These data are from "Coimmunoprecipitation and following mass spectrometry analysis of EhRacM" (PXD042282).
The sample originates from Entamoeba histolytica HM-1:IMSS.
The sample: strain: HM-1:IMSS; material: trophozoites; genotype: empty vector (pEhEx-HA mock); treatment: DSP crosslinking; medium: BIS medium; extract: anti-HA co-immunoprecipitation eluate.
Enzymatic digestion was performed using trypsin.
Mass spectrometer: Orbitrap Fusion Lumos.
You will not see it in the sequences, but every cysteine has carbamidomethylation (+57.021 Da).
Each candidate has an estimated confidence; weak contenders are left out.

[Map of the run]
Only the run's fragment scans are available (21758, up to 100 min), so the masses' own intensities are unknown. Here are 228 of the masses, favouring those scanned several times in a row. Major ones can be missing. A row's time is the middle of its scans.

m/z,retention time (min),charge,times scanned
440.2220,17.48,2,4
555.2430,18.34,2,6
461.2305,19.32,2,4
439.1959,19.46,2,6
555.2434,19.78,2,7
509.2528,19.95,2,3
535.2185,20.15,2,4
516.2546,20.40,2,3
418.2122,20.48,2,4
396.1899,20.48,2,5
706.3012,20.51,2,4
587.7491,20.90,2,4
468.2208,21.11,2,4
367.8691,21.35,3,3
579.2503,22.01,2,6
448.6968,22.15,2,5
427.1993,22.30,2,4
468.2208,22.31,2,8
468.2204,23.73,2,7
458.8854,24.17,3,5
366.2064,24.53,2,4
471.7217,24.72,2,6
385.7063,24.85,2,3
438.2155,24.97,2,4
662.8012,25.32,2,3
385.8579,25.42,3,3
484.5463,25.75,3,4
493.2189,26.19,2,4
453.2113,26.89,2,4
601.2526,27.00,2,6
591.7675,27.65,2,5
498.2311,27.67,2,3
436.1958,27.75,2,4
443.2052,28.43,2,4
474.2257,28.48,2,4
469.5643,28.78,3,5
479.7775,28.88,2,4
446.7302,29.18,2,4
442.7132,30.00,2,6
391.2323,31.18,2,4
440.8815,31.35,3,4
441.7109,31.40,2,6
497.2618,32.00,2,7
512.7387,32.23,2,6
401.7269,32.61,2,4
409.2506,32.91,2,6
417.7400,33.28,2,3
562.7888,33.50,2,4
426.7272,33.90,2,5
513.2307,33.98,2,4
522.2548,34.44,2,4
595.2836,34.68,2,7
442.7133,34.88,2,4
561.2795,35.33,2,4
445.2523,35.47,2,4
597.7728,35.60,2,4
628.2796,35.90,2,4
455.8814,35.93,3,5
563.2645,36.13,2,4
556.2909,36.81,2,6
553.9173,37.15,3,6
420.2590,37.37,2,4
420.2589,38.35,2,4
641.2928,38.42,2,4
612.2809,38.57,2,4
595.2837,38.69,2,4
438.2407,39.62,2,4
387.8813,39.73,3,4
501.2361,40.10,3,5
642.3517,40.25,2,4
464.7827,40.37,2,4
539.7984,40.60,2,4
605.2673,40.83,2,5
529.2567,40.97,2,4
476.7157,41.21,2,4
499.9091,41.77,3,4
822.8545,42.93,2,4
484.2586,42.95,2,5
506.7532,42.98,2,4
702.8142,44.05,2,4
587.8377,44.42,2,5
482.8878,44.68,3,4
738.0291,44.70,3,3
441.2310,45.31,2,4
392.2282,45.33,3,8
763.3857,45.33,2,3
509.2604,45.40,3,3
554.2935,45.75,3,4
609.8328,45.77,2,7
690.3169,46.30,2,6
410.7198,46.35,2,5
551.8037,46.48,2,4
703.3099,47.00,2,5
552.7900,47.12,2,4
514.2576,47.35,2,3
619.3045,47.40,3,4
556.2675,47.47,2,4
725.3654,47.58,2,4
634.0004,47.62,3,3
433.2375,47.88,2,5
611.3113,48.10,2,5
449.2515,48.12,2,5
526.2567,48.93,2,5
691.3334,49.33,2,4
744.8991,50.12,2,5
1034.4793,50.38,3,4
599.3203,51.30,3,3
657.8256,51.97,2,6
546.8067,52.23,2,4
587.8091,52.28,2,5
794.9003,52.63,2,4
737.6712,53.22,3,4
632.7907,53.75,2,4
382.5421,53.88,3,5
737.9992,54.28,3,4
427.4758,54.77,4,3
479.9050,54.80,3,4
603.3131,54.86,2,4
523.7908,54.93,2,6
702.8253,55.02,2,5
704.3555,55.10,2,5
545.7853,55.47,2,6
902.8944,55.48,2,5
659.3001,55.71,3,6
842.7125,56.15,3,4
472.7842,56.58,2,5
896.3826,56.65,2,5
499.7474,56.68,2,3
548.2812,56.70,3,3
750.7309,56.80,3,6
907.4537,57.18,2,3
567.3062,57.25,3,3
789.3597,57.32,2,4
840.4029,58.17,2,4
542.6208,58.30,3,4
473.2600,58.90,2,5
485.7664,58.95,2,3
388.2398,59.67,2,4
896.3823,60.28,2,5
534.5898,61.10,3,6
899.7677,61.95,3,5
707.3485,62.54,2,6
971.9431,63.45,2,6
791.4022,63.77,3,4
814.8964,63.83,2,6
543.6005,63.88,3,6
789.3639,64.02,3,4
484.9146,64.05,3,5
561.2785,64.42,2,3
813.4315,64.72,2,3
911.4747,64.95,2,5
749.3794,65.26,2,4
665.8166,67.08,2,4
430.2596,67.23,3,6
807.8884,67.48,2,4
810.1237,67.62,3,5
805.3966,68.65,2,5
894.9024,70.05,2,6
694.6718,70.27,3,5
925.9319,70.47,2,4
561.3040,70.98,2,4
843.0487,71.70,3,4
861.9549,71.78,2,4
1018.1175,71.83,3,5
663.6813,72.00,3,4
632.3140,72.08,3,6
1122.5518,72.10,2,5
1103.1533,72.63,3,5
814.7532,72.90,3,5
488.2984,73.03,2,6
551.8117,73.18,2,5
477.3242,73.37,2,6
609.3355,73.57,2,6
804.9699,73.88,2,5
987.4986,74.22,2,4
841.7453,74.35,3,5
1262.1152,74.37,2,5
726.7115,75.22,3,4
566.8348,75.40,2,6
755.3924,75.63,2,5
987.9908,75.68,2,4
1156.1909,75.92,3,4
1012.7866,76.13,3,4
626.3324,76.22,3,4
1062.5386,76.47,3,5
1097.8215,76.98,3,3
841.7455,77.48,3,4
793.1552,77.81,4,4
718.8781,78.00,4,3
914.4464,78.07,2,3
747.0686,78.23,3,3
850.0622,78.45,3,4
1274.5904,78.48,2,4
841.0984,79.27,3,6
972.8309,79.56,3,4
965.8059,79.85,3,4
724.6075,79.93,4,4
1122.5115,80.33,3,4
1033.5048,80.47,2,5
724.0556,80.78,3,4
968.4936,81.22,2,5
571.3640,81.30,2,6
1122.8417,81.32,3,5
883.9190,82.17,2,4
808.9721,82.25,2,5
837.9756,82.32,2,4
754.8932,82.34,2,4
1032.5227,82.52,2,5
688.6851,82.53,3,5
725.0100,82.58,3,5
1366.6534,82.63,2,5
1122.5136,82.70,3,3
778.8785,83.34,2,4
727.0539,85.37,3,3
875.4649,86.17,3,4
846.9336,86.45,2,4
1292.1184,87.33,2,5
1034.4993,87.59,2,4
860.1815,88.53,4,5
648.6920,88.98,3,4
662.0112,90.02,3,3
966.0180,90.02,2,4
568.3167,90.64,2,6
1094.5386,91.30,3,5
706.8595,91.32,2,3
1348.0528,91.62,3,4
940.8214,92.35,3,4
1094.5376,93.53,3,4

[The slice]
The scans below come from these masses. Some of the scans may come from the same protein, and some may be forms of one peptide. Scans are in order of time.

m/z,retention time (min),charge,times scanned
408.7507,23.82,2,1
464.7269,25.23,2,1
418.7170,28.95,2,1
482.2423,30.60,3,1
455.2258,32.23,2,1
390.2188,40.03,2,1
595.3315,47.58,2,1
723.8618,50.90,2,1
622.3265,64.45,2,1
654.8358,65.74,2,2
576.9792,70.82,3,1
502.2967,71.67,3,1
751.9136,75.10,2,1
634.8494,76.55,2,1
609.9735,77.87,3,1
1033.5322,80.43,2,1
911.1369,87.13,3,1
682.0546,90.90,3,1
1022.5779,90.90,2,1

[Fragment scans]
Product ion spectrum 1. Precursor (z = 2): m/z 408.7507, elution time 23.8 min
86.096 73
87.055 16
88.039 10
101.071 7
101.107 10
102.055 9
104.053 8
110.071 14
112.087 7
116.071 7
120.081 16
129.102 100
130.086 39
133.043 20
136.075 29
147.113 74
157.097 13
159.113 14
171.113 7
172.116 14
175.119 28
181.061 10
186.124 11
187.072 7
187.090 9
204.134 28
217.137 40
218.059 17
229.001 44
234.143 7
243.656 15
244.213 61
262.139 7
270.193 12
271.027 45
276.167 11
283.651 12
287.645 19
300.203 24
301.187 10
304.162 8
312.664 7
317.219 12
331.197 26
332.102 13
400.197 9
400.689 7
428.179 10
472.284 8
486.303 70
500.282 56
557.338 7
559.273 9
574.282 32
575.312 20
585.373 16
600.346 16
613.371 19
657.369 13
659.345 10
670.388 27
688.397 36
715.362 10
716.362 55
Leading candidate: RITELGK (90%)
Labelled peaks:
y1: 147.113
y2: 204.134
y3: 317.219
b2: 270.193
b4: 500.282
b5: 613.371
b6: 670.388
y1-H2O: 129.102
y1-NH3: 130.086
y2-H2O: 186.124
a5: 585.373
L/I immonium: 86.096
K immonium: 101.107
E immonium: 102.055
R-NH3 immonium: 112.087

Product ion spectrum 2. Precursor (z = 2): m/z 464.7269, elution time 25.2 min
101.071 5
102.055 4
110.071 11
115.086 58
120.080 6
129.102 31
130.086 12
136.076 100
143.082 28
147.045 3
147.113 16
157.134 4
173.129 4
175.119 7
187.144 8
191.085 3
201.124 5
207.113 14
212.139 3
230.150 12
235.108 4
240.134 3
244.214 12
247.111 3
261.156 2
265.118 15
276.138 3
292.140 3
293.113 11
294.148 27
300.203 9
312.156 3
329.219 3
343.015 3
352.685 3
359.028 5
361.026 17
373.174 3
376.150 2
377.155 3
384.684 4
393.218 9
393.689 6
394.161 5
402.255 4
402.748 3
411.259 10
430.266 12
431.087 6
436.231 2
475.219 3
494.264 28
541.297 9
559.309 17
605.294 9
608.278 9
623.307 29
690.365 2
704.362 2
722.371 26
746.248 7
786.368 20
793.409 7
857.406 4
Leading candidate: AAYETVM(ox)K (99%)
Labelled peaks:
y1: 147.113
y2: 294.148
y3: 393.218
y4: 494.264
y5: 623.307
y5^2: 312.156
y6: 786.368
y6^2: 393.689
y7: 857.406
b2: 143.082
y1-H2O: 129.102
y1-NH3: 130.086
y2-CH4SO: 230.150
y2-H2O: 276.138
y3-CH4SO: 329.219
y4-CH4SO: 430.266
y5-CH4SO: 559.309
y5-H2O: 605.294
y6-CH4SO: 722.371
y6-H2O^2: 384.684
y7-CH4SO: 793.409
a2: 115.086
internal TV-CO: 173.129
internal TV: 201.124
internal AY-CO: 207.113
internal AY: 235.108
internal VM(ox): 247.111
internal YE-CO: 265.118
internal YE: 293.113
internal YET-H2O: 376.150
internal YET: 394.161
E immonium: 102.055
Y immonium: 136.076

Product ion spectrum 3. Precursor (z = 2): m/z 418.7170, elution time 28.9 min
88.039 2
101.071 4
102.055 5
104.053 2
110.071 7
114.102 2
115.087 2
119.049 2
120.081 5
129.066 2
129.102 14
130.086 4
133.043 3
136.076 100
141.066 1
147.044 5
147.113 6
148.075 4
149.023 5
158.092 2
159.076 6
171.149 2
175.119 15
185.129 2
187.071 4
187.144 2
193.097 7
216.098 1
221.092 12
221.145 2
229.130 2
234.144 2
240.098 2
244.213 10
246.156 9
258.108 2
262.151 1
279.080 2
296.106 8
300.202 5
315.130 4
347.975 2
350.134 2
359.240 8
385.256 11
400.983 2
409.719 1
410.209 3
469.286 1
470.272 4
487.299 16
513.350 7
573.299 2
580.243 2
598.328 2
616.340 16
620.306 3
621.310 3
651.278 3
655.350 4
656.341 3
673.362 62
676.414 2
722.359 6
Leading candidate: YGEQIAR (99%)
Labelled peaks:
y1: 175.119
y2: 246.156
y3: 359.240
y4: 487.299
y5: 616.340
y6: 673.362
b2: 221.092
b3: 350.134
y1-NH3: 158.092
y2-NH3: 229.130
y4-H2O: 469.286
y4-NH3: 470.272
y5-H2O: 598.328
y6-H2O: 655.350
y6-NH3: 656.341
a2: 193.097
internal GE-CO: 159.076
internal IA: 185.129
internal GE: 187.071
internal EQ-H2O: 240.098
internal EQ: 258.108
internal GEQ: 315.130
Q immonium: 101.071
E immonium: 102.055
Y immonium: 136.076

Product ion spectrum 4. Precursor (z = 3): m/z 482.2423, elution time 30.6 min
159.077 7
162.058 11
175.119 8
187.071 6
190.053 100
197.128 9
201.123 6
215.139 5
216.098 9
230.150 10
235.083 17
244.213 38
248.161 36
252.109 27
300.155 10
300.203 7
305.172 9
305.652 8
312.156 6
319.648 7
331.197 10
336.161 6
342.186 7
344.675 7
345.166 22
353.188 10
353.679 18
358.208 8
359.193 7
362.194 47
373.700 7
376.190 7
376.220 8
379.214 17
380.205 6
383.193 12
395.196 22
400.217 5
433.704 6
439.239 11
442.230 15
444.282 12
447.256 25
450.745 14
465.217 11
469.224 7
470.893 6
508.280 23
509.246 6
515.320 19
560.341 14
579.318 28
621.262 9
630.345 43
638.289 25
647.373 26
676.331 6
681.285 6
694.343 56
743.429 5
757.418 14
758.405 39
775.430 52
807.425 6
Leading candidate: NHKEEIDALM(ox)TK (99%)
Labelled peaks:
y2: 248.161
y3: 395.196
y4: 508.280
y5: 579.318
y6: 694.343
y7: 807.425
b2: 252.109
b3: 380.205
b4: 509.246
b5: 638.289
b5^2: 319.648
b6^2: 376.190
b7^2: 433.704
b8^2: 469.224
y2-H2O: 230.150
y3-CH4SO: 331.197
y4-CH4SO: 444.282
y5-CH4SO: 515.320
y6-CH4SO: 630.345
y6-H2O: 676.331
y7-CH4SO: 743.429
b2-NH3: 235.083
b3-H2O: 362.194
b5-NH3: 621.262
internal IDA: 300.155

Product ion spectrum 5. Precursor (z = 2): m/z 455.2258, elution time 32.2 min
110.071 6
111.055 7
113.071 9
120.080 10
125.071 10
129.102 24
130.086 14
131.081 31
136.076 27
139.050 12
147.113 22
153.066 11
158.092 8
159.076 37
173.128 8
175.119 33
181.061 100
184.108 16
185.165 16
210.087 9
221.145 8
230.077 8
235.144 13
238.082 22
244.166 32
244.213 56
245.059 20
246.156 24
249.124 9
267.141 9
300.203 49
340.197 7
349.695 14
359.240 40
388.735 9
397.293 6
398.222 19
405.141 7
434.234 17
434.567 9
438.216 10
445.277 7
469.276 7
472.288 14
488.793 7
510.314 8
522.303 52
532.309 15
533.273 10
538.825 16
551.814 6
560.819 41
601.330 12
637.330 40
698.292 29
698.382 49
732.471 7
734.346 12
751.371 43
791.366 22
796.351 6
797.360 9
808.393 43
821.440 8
Leading candidate: TGNDYLAR (99%)
Labelled peaks:
y1: 175.119
y2: 246.156
y3: 359.240
y4: 522.303
y5: 637.330
y6: 751.371
y7: 808.393
b2: 159.076
y1-NH3: 158.092
y6-NH3: 734.346
y7-NH3: 791.366
a2: 131.081
Y immonium: 136.076

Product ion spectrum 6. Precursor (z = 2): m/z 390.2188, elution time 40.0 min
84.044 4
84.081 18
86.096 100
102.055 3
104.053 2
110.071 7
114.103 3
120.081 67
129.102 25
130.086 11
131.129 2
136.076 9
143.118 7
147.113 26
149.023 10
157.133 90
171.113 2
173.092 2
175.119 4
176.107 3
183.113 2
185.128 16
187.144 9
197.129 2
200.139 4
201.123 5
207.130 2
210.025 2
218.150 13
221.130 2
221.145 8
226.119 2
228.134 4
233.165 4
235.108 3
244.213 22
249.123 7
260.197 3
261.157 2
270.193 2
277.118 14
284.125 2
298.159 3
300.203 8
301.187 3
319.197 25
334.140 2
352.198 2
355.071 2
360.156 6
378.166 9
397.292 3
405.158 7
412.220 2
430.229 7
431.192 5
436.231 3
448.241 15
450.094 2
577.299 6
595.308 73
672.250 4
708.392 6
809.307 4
Leading candidate: ALFETAK (99%)
Labelled peaks:
y1: 147.113
y2: 218.150
y3: 319.197
y4: 448.241
y5: 595.308
y5^2: 298.159
y6: 708.392
b2: 185.128
y1-H2O: 129.102
y1-NH3: 130.086
y2-H2O: 200.139
y2-NH3: 201.123
y3-H2O: 301.187
y4-H2O: 430.229
y5-H2O: 577.299
a2: 157.133
internal TA: 173.092
internal LF-CO: 233.165
internal FE-CO: 249.123
internal LF: 261.157
internal FE: 277.118
internal FET-H2O: 360.156
internal FET: 378.166
E-H2O immonium: 84.044
K-NH3 immonium: 84.081
L/I immonium: 86.096
E immonium: 102.055
F immonium: 120.081

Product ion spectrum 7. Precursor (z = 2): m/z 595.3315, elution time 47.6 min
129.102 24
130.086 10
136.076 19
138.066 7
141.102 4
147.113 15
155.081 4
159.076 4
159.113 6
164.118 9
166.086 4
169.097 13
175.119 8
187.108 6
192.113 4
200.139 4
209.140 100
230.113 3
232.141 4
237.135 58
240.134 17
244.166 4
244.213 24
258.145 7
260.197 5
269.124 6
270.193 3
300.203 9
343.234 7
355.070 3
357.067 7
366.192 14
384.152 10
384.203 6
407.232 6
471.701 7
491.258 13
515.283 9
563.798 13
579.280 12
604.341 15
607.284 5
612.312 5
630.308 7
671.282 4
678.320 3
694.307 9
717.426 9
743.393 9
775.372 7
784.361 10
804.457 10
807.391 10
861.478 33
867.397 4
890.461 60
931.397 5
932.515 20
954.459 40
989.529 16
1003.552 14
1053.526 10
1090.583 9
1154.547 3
Leading candidate: VSAAGSLLSQTR (99%)
Labelled peaks:
y1: 175.119
y4: 491.258
y5: 604.341
y6: 717.426
y7: 804.457
y8: 861.478
y9: 932.515
y10: 1003.552
y11: 1090.583
b2: 187.108
b3: 258.145
b2-H2O: 169.097
b3-H2O: 240.134
a2: 159.113
internal SAA: 230.113
Probable second peptide in the scan: HVFLDGDM(ox)LK, 2+, precursor 595.80. Ions: y1 147.113, b2 237.135, y2 260.197, b3 384.203, y3 407.232, y5 579.280, b5 612.312, y6 694.307, b7 784.361, y7 807.391, b8 931.397, y8 954.459, y9 1053.526

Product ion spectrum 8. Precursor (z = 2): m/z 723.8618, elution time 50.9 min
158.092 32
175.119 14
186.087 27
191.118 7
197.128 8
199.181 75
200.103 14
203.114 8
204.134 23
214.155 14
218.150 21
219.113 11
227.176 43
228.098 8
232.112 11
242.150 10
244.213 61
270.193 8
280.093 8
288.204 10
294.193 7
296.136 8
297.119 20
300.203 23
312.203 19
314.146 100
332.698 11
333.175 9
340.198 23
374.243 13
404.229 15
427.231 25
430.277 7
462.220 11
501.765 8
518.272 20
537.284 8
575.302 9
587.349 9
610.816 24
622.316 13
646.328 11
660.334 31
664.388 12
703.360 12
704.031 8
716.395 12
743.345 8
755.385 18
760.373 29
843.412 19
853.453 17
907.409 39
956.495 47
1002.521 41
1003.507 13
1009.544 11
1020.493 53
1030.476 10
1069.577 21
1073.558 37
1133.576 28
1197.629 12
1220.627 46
Leading candidate: NAQILM(ox)NQNWAK (99%)
Labelled peaks:
y2: 218.150
y3: 404.229
y4: 518.272
y5: 646.328
y6: 760.373
y7: 907.409
y8: 1020.493
y9: 1133.576
b2: 186.087
b3: 314.146
b4: 427.231
y6-NH3: 743.345
y7-CH4SO: 843.412
y8-CH4SO: 956.495
y9-CH4SO: 1069.577
y10-CH4SO: 1197.629
b3-H2O: 296.136
b3-NH3: 297.119
a2: 158.092

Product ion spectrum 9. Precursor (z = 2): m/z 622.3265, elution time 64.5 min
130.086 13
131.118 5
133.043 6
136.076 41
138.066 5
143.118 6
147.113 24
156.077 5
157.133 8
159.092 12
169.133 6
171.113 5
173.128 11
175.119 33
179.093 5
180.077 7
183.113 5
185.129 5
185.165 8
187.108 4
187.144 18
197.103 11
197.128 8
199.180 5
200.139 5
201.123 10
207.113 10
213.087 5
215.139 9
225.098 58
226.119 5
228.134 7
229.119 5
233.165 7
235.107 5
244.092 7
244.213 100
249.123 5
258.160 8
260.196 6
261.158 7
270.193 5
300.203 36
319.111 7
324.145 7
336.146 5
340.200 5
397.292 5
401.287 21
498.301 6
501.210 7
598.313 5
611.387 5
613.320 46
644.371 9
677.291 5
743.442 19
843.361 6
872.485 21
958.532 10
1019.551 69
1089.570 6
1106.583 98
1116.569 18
Leading candidate: HSFEVQDLLR (99%)
Labelled peaks:
y1: 175.119
y3: 401.287
y5: 644.371
y6: 743.442
y7: 872.485
y8: 1019.551
y9: 1106.583
b2: 225.098
b4: 501.210
b7: 843.361
y2-H2O: 270.193
y4-H2O: 498.301
a2: 197.103
parent-H2O^2: 613.320
internal VQ-CO: 200.139
internal EV-CO: 201.123
internal SF-CO: 207.113
internal VQ: 228.134
internal EV: 229.119
internal SF: 235.107
internal QD: 244.092

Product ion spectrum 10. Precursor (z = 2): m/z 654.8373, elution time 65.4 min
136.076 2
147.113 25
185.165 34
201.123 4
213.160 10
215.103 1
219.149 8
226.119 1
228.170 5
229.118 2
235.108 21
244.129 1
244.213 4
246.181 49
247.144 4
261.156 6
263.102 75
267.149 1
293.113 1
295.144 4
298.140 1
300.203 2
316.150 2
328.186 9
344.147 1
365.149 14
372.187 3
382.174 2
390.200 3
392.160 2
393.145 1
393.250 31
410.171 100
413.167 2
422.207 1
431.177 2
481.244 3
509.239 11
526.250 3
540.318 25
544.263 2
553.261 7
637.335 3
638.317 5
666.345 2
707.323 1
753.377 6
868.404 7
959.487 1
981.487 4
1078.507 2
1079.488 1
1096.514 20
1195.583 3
Leading candidate: LVDLDSLYENK (99%)
Labelled peaks:
y1: 147.113
y2: 261.156
y3: 390.200
y4: 553.261
y5: 666.345
y6: 753.377
y7: 868.404
y8: 981.487
y9: 1096.514
y10: 1195.583
b2: 213.160
b3: 328.186
y2-NH3: 244.129
y3-H2O: 372.187
y9-H2O: 1078.507
y9-NH3: 1079.488
a2: 185.165
internal LDS-H2O: 298.140
internal LDS: 316.150
internal DLD: 344.147
internal DLDS: 431.177
Y immonium: 136.076

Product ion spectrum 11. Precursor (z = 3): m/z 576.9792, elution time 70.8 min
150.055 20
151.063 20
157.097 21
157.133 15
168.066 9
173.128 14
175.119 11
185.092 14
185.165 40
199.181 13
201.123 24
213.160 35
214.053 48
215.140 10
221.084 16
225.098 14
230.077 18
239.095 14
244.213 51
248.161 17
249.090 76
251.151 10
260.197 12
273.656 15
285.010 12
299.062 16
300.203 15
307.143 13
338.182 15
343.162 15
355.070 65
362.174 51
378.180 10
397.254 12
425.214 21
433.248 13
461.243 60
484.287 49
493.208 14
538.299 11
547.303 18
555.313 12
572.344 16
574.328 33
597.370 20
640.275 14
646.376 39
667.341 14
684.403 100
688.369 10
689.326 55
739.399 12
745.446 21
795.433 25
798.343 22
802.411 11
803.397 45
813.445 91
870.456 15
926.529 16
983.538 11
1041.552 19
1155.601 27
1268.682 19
Leading candidate: TM(ox)IVINDLESISHLK (99%)
Labelled peaks:
y2: 260.197
y3: 397.254
y4: 484.287
y5: 597.370
y6: 684.403
y7: 813.445
y8: 926.529
y9: 1041.552
y10: 1155.601
y11: 1268.682
b2: 249.090
b3: 362.174
b4: 461.243
b5: 574.328
b6: 688.369
b7: 803.397
y7-H2O: 795.433
b2-CH4SO: 185.092
b7-CH4SO: 739.399
a4: 433.248
internal SI-CO: 173.128
internal IV-CO: 185.165
internal SI: 201.123
internal IV: 213.160
internal SH: 225.098
internal ND: 230.077
internal HL: 251.151
internal ISH: 338.182
internal IND: 343.162
internal SISH: 425.214
Probable second peptide in the scan: LKEDVVDALVVEGITK, 3+, precursor 576.67. Ions: y2 248.161, y6 646.376, y7 745.446, b8 870.456, b9 983.538

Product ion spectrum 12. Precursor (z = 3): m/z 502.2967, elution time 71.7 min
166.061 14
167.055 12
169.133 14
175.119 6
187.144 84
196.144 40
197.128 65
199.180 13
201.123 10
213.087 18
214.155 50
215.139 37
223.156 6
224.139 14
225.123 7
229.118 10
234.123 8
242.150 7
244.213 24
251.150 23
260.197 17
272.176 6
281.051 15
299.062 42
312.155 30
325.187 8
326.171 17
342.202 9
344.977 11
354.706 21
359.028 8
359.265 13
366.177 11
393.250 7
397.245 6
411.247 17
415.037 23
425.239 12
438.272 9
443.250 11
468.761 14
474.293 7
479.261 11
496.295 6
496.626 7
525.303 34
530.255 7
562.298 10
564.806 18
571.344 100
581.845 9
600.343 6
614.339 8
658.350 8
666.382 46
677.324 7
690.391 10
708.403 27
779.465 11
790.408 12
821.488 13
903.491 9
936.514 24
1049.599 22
Leading candidate: QITLLDIHPDVLK (99%)
Labelled peaks:
y2: 260.197
y3: 359.265
y4: 474.293
y5: 571.344
y6: 708.403
y6^2: 354.706
y7: 821.488
y7^2: 411.247
y8: 936.514
y8^2: 468.761
y9: 1049.599
y9^2: 525.303
y10^2: 581.845
b2: 242.150
y6-H2O: 690.391
b2-H2O: 224.139
b2-NH3: 225.123
b3-H2O: 325.187
b3-NH3: 326.171
b4-H2O: 438.272
b6-H2O: 666.382
b7-H2O: 779.465
b10-H2O^2: 564.806
b11-H2O^2: 614.339
a2: 214.155
parent-H2O^3: 496.295
internal IT-CO: 187.144
internal IT-H2O: 197.128
internal LD-CO: 201.123
internal PD: 213.087
internal IT: 215.139
internal IH-CO: 223.156
internal LD: 229.118
internal IH: 251.150
internal PDV: 312.155
internal LLD: 342.202
internal DIH: 366.177
internal PDVL: 425.239
internal TLLD: 443.250
internal LDIH: 479.261
parent-H2O^3 M+1: 496.626

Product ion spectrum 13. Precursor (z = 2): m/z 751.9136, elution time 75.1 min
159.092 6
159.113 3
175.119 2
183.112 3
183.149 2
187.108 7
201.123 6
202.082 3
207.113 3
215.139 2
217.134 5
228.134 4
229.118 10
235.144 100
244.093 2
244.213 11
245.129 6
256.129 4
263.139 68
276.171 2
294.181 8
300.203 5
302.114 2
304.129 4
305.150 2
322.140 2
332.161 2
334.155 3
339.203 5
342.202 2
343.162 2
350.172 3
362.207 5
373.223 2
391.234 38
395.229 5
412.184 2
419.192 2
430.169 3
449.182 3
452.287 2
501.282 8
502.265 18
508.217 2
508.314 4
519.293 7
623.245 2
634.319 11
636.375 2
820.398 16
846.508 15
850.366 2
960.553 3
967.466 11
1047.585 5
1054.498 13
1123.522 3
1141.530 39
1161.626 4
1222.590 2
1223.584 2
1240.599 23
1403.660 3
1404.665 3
Leading candidate: IDLNSNPLQITFK (90%)
Labelled peaks:
y2: 294.181
y3: 395.229
y4: 508.314
y5: 636.375
y7: 846.508
y8: 960.553
y9: 1047.585
y10: 1161.626
b2: 229.118
b3: 342.202
y2-H2O: 276.171
a2: 201.123
Probable second peptide in the scan: VYVSSFWDQPFK, 2+, precursor 751.87. Ions: b2 263.139, b3 362.207, y3 391.234, y4 519.293, y5 634.319, y6 820.398, y7 967.466, y8 1054.498, y9 1141.530, y10 1240.599, y11 1403.660

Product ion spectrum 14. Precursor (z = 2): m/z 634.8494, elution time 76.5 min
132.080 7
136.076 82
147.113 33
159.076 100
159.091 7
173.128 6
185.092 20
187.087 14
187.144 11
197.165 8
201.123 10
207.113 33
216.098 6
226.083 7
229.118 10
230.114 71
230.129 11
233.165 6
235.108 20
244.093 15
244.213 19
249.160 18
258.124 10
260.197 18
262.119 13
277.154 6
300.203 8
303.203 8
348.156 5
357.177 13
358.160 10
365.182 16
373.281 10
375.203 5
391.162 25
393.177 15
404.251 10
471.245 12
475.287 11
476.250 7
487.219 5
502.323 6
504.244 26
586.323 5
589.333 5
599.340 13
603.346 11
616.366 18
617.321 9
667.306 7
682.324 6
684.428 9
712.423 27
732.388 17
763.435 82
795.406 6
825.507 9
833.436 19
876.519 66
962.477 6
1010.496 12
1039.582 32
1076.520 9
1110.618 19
Leading candidate: SAAYIFNEILK (99%)
Labelled peaks:
y1: 147.113
y2: 260.197
y3: 373.281
y4: 502.323
y5: 616.366
y6: 763.435
y7: 876.519
y8: 1039.582
y9: 1110.618
b2: 159.076
b3: 230.114
b4: 393.177
y5-NH3: 599.340
a4: 365.182
internal AY-CO: 207.113
internal NE-CO: 216.098
internal NE-H2O: 226.083
internal AY: 235.108
internal NE: 244.093
internal YI-CO: 249.160
internal FN: 262.119
internal YI: 277.154
internal NEI: 357.177
internal IFN: 375.203
internal FNE: 391.162
internal IFNE: 504.244
Y immonium: 136.076
Probable second peptide in the scan: KILDELINETEQATGVK, 3+, precursor 634.35. Ions: y3 303.203, y4 404.251, y5 475.287, y6 603.346, b6 712.423, y7 732.388, b7 825.507, y8 833.436, y9 962.477, y10 1076.520

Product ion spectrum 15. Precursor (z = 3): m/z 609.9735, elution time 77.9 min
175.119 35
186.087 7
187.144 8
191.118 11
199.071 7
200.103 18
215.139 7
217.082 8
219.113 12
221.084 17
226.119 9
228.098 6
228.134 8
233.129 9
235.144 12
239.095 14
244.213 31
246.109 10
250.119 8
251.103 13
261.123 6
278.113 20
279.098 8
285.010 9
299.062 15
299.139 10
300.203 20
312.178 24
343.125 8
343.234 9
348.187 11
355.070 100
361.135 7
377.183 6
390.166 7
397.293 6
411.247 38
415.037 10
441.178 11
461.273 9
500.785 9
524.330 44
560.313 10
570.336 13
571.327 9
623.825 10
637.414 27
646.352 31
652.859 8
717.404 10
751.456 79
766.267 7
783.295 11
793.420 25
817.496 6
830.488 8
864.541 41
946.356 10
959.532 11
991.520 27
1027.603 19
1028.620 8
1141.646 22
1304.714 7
Leading candidate: SGTDYYNYLNLLVHR (99%)
Labelled peaks:
y1: 175.119
y2: 312.178
y3: 411.247
y4: 524.330
y5: 637.414
y6: 751.456
y7: 864.541
y8: 1027.603
y9: 1141.646
y9^2: 571.327
y10: 1304.714
y10^2: 652.859
b3: 246.109
b4: 361.135
b3-H2O: 228.098
b4-H2O: 343.125
b7-H2O: 783.295
b8-H2O: 946.356
internal YYN: 441.178

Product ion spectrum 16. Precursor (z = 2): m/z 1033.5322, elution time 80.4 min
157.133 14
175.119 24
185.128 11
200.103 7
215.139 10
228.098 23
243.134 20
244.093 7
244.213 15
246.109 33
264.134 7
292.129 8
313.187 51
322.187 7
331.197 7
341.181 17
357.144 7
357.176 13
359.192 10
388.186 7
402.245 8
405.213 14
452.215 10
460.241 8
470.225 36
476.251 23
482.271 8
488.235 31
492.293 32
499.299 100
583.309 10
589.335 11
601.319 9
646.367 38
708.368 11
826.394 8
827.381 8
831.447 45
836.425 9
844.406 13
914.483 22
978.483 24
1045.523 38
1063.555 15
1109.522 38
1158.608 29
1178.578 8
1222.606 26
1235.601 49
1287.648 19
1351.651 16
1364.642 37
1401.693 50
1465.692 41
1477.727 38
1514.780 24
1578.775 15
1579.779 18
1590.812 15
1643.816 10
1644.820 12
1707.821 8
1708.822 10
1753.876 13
Leading candidate: AIQYLLEGDNLQTDGLFR (99%)
Labelled peaks:
y1: 175.119
y2: 322.187
y4: 492.293
y6: 708.368
y7: 836.425
y9: 1063.555
y10: 1178.578
y11: 1235.601
y12: 1364.642
y13: 1477.727
y14: 1590.812
y15: 1753.876
b2: 185.128
b3: 313.187
b4: 476.251
b5: 589.335
a2: 157.133
internal IQY: 405.213
Probable second peptide in the scan: SGTLEINELMM(ox)GQFPGGIR, 2+, precursor 1033.50. Ions: b3 246.109, b4 359.192, y4 402.245, b5 488.235, y5 499.299, b6 601.319, y6 646.367, y8 831.447, b8 844.406, y9 978.483, y10 1109.522, y11 1222.606, y12 1351.651, y13 1465.692, y14 1578.775, y15 1707.821

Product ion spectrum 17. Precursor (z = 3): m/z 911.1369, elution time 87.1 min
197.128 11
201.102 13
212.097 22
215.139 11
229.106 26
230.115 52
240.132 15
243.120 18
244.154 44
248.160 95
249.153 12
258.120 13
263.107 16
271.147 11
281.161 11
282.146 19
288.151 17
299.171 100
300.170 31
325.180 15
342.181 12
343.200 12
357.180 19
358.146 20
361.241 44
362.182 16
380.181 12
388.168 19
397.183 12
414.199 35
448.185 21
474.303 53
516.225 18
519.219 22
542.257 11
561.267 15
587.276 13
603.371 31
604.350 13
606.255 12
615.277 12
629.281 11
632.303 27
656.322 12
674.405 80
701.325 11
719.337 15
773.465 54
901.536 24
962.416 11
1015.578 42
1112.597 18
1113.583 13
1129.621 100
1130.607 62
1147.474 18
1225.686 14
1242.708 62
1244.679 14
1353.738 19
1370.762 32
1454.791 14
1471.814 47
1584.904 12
Leading candidate: NAIDFASANDQLTQLNNQVAELITK (99%)
Labelled peaks:
y2: 248.160
y3: 361.241
y5: 603.371
y6: 674.405
y8: 901.536
y9: 1015.578
y10: 1129.621
y11: 1242.708
y12: 1370.762
y13: 1471.814
y14: 1584.904
b3: 299.171
b4: 414.199
b5: 561.267
b6: 632.303
b7: 719.337
y10-NH3: 1112.597
y11-NH3: 1225.686
y12-NH3: 1353.738
y13-NH3: 1454.791
b3-H2O: 281.161
b3-NH3: 282.146
b6-NH3: 615.277
b7-H2O: 701.325
internal LT-H2O: 197.128
internal LT: 215.139
internal TQ: 230.115
internal QLT: 343.200

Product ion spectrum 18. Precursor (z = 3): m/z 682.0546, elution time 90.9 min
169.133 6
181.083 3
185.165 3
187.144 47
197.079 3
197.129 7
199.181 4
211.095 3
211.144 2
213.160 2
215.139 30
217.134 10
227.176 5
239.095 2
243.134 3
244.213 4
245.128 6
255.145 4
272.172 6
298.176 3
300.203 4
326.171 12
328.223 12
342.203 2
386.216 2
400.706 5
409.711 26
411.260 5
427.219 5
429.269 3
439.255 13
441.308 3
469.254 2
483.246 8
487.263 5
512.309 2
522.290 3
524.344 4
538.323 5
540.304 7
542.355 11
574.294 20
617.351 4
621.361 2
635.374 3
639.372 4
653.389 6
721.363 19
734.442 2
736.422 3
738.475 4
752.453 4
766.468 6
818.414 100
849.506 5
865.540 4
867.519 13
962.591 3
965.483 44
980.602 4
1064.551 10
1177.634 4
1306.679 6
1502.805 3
Leading candidate: TIIITPVELVFPFSTNPR (99%)
Labelled peaks:
y2: 272.172
y3: 386.216
y4: 487.263
y5: 574.294
y6: 721.363
y7: 818.414
y7^2: 409.711
y8: 965.483
y8^2: 483.246
y9: 1064.551
y10: 1177.634
y11: 1306.679
y13: 1502.805
b2: 215.139
b3: 328.223
b4: 441.308
b5: 542.355
b7: 738.475
b8: 867.519
b9: 980.602
y2-NH3: 255.145
y4-H2O: 469.254
y7-H2O^2: 400.706
b2-H2O: 197.129
b5-H2O: 524.344
b8-H2O: 849.506
b9-H2O: 962.591
a2: 187.144
internal LV-CO: 185.165
internal II-CO: 199.181
internal LV: 213.160
internal FP-CO: 217.134
internal II: 227.176
internal EL: 243.134
internal FP: 245.128
internal TPV: 298.176
internal PVE: 326.171
internal VEL: 342.203
internal ITPV: 411.260
internal TPVE: 427.219
internal PVEL: 439.255
internal PVELV: 538.323

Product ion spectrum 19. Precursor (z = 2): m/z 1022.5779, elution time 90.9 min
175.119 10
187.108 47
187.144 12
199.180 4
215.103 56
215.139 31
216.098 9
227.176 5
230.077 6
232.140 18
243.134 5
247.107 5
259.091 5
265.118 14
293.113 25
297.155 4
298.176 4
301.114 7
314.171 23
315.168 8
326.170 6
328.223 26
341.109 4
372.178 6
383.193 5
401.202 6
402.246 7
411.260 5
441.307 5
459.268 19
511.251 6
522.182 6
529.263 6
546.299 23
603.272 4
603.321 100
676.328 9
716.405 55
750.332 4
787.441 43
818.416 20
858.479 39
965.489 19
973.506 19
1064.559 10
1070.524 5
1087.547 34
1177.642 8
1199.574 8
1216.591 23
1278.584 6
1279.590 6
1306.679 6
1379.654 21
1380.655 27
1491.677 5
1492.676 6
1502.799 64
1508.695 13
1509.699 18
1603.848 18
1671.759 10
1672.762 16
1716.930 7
Same neutral mass as scan 18, at another charge and at about the same time. The peaks in common include scan 18's b3, b4, y7, y8, y9, y10, y11 and y13.
Leading candidate: TIIITPVELVFPFSTNPR (99%)
Labelled peaks:
y1: 175.119
y7: 818.416
y8: 965.489
y9: 1064.559
y10: 1177.642
y11: 1306.679
y13: 1502.799
y14: 1603.848
y15: 1716.930
b2: 215.139
b3: 328.223
b4: 441.307
a2: 187.144
internal TPV: 298.176
internal PVE: 326.170
internal ITPV: 411.260

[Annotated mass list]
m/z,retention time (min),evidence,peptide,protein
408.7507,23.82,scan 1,RITELGK,Uncharacterized protein (C4LWE7)
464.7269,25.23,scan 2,AAYETVM(ox)K,Uncharacterized protein (C4LWE7)
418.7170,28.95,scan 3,YGEQIAR,BRO1 domain-containing protein (C4M203)
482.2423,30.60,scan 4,NHKEEIDALM(ox)TK,Uncharacterized protein (C4LWE7)
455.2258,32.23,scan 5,TGNDYLAR,BRO1 domain-containing protein (C4M203)
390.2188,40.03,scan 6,ALFETAK,Uncharacterized protein (C4LWE7)
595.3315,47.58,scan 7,VSAAGSLLSQTR,RhoGAP domain containing protein (C4LX23)
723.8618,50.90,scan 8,NAQILM(ox)NQNWAK,Uncharacterized protein (C4LWE7)
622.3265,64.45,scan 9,HSFEVQDLLR,BRO1 domain-containing protein (C4M203)
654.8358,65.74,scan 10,LVDLDSLYENK,Uncharacterized protein (C4LWE7)
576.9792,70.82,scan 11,TM(ox)IVINDLESISHLK,BRO1 domain-containing protein (C4M203)
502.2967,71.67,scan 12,QITLLDIHPDVLK,BRO1 domain-containing protein (C4M203)
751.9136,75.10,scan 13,IDLNSNPLQITFK,BRO1 domain-containing protein (C4M203)
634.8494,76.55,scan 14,SAAYIFNEILK,BRO1 domain-containing protein (C4M203)
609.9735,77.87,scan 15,SGTDYYNYLNLLVHR,BRO1 domain-containing protein (C4M203)
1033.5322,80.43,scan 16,AIQYLLEGDNLQTDGLFR,RhoGAP domain containing protein (C4LX23)
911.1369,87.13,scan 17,NAIDFASANDQLTQLNNQVAELITK,Uncharacterized protein (C4LWE7)
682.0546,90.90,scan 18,TIIITPVELVFPFSTNPR,Uncharacterized protein (C4LWE7)
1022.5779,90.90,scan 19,TIIITPVELVFPFSTNPR,Uncharacterized protein (C4LWE7)

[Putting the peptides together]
- Scans 1, 2, 4, 6, 8, 10, 17, 18 and 19: 8 peptides of Uncharacterized protein (EHI_096340, C4LWE7). These scans cover residues 26-32, 43-54, 58-82, 95-105, 247-254, 289-295, 323-340 and 343-354 of its 363 residues.
- Scans 3, 5, 9, 11, 12, 13, 14 and 15: 8 peptides of BRO1 domain-containing protein (EHI_165220, C4M203). These scans cover residues 68-95, 148-158, 166-178, 265-286, 386-393 and 686-695 of its 898 residues.
- Scans 7 and 16: 2 peptides of RhoGAP domain containing protein (EHI_159300, C4LX23). These scans cover residues 133-162 of its 606 residues.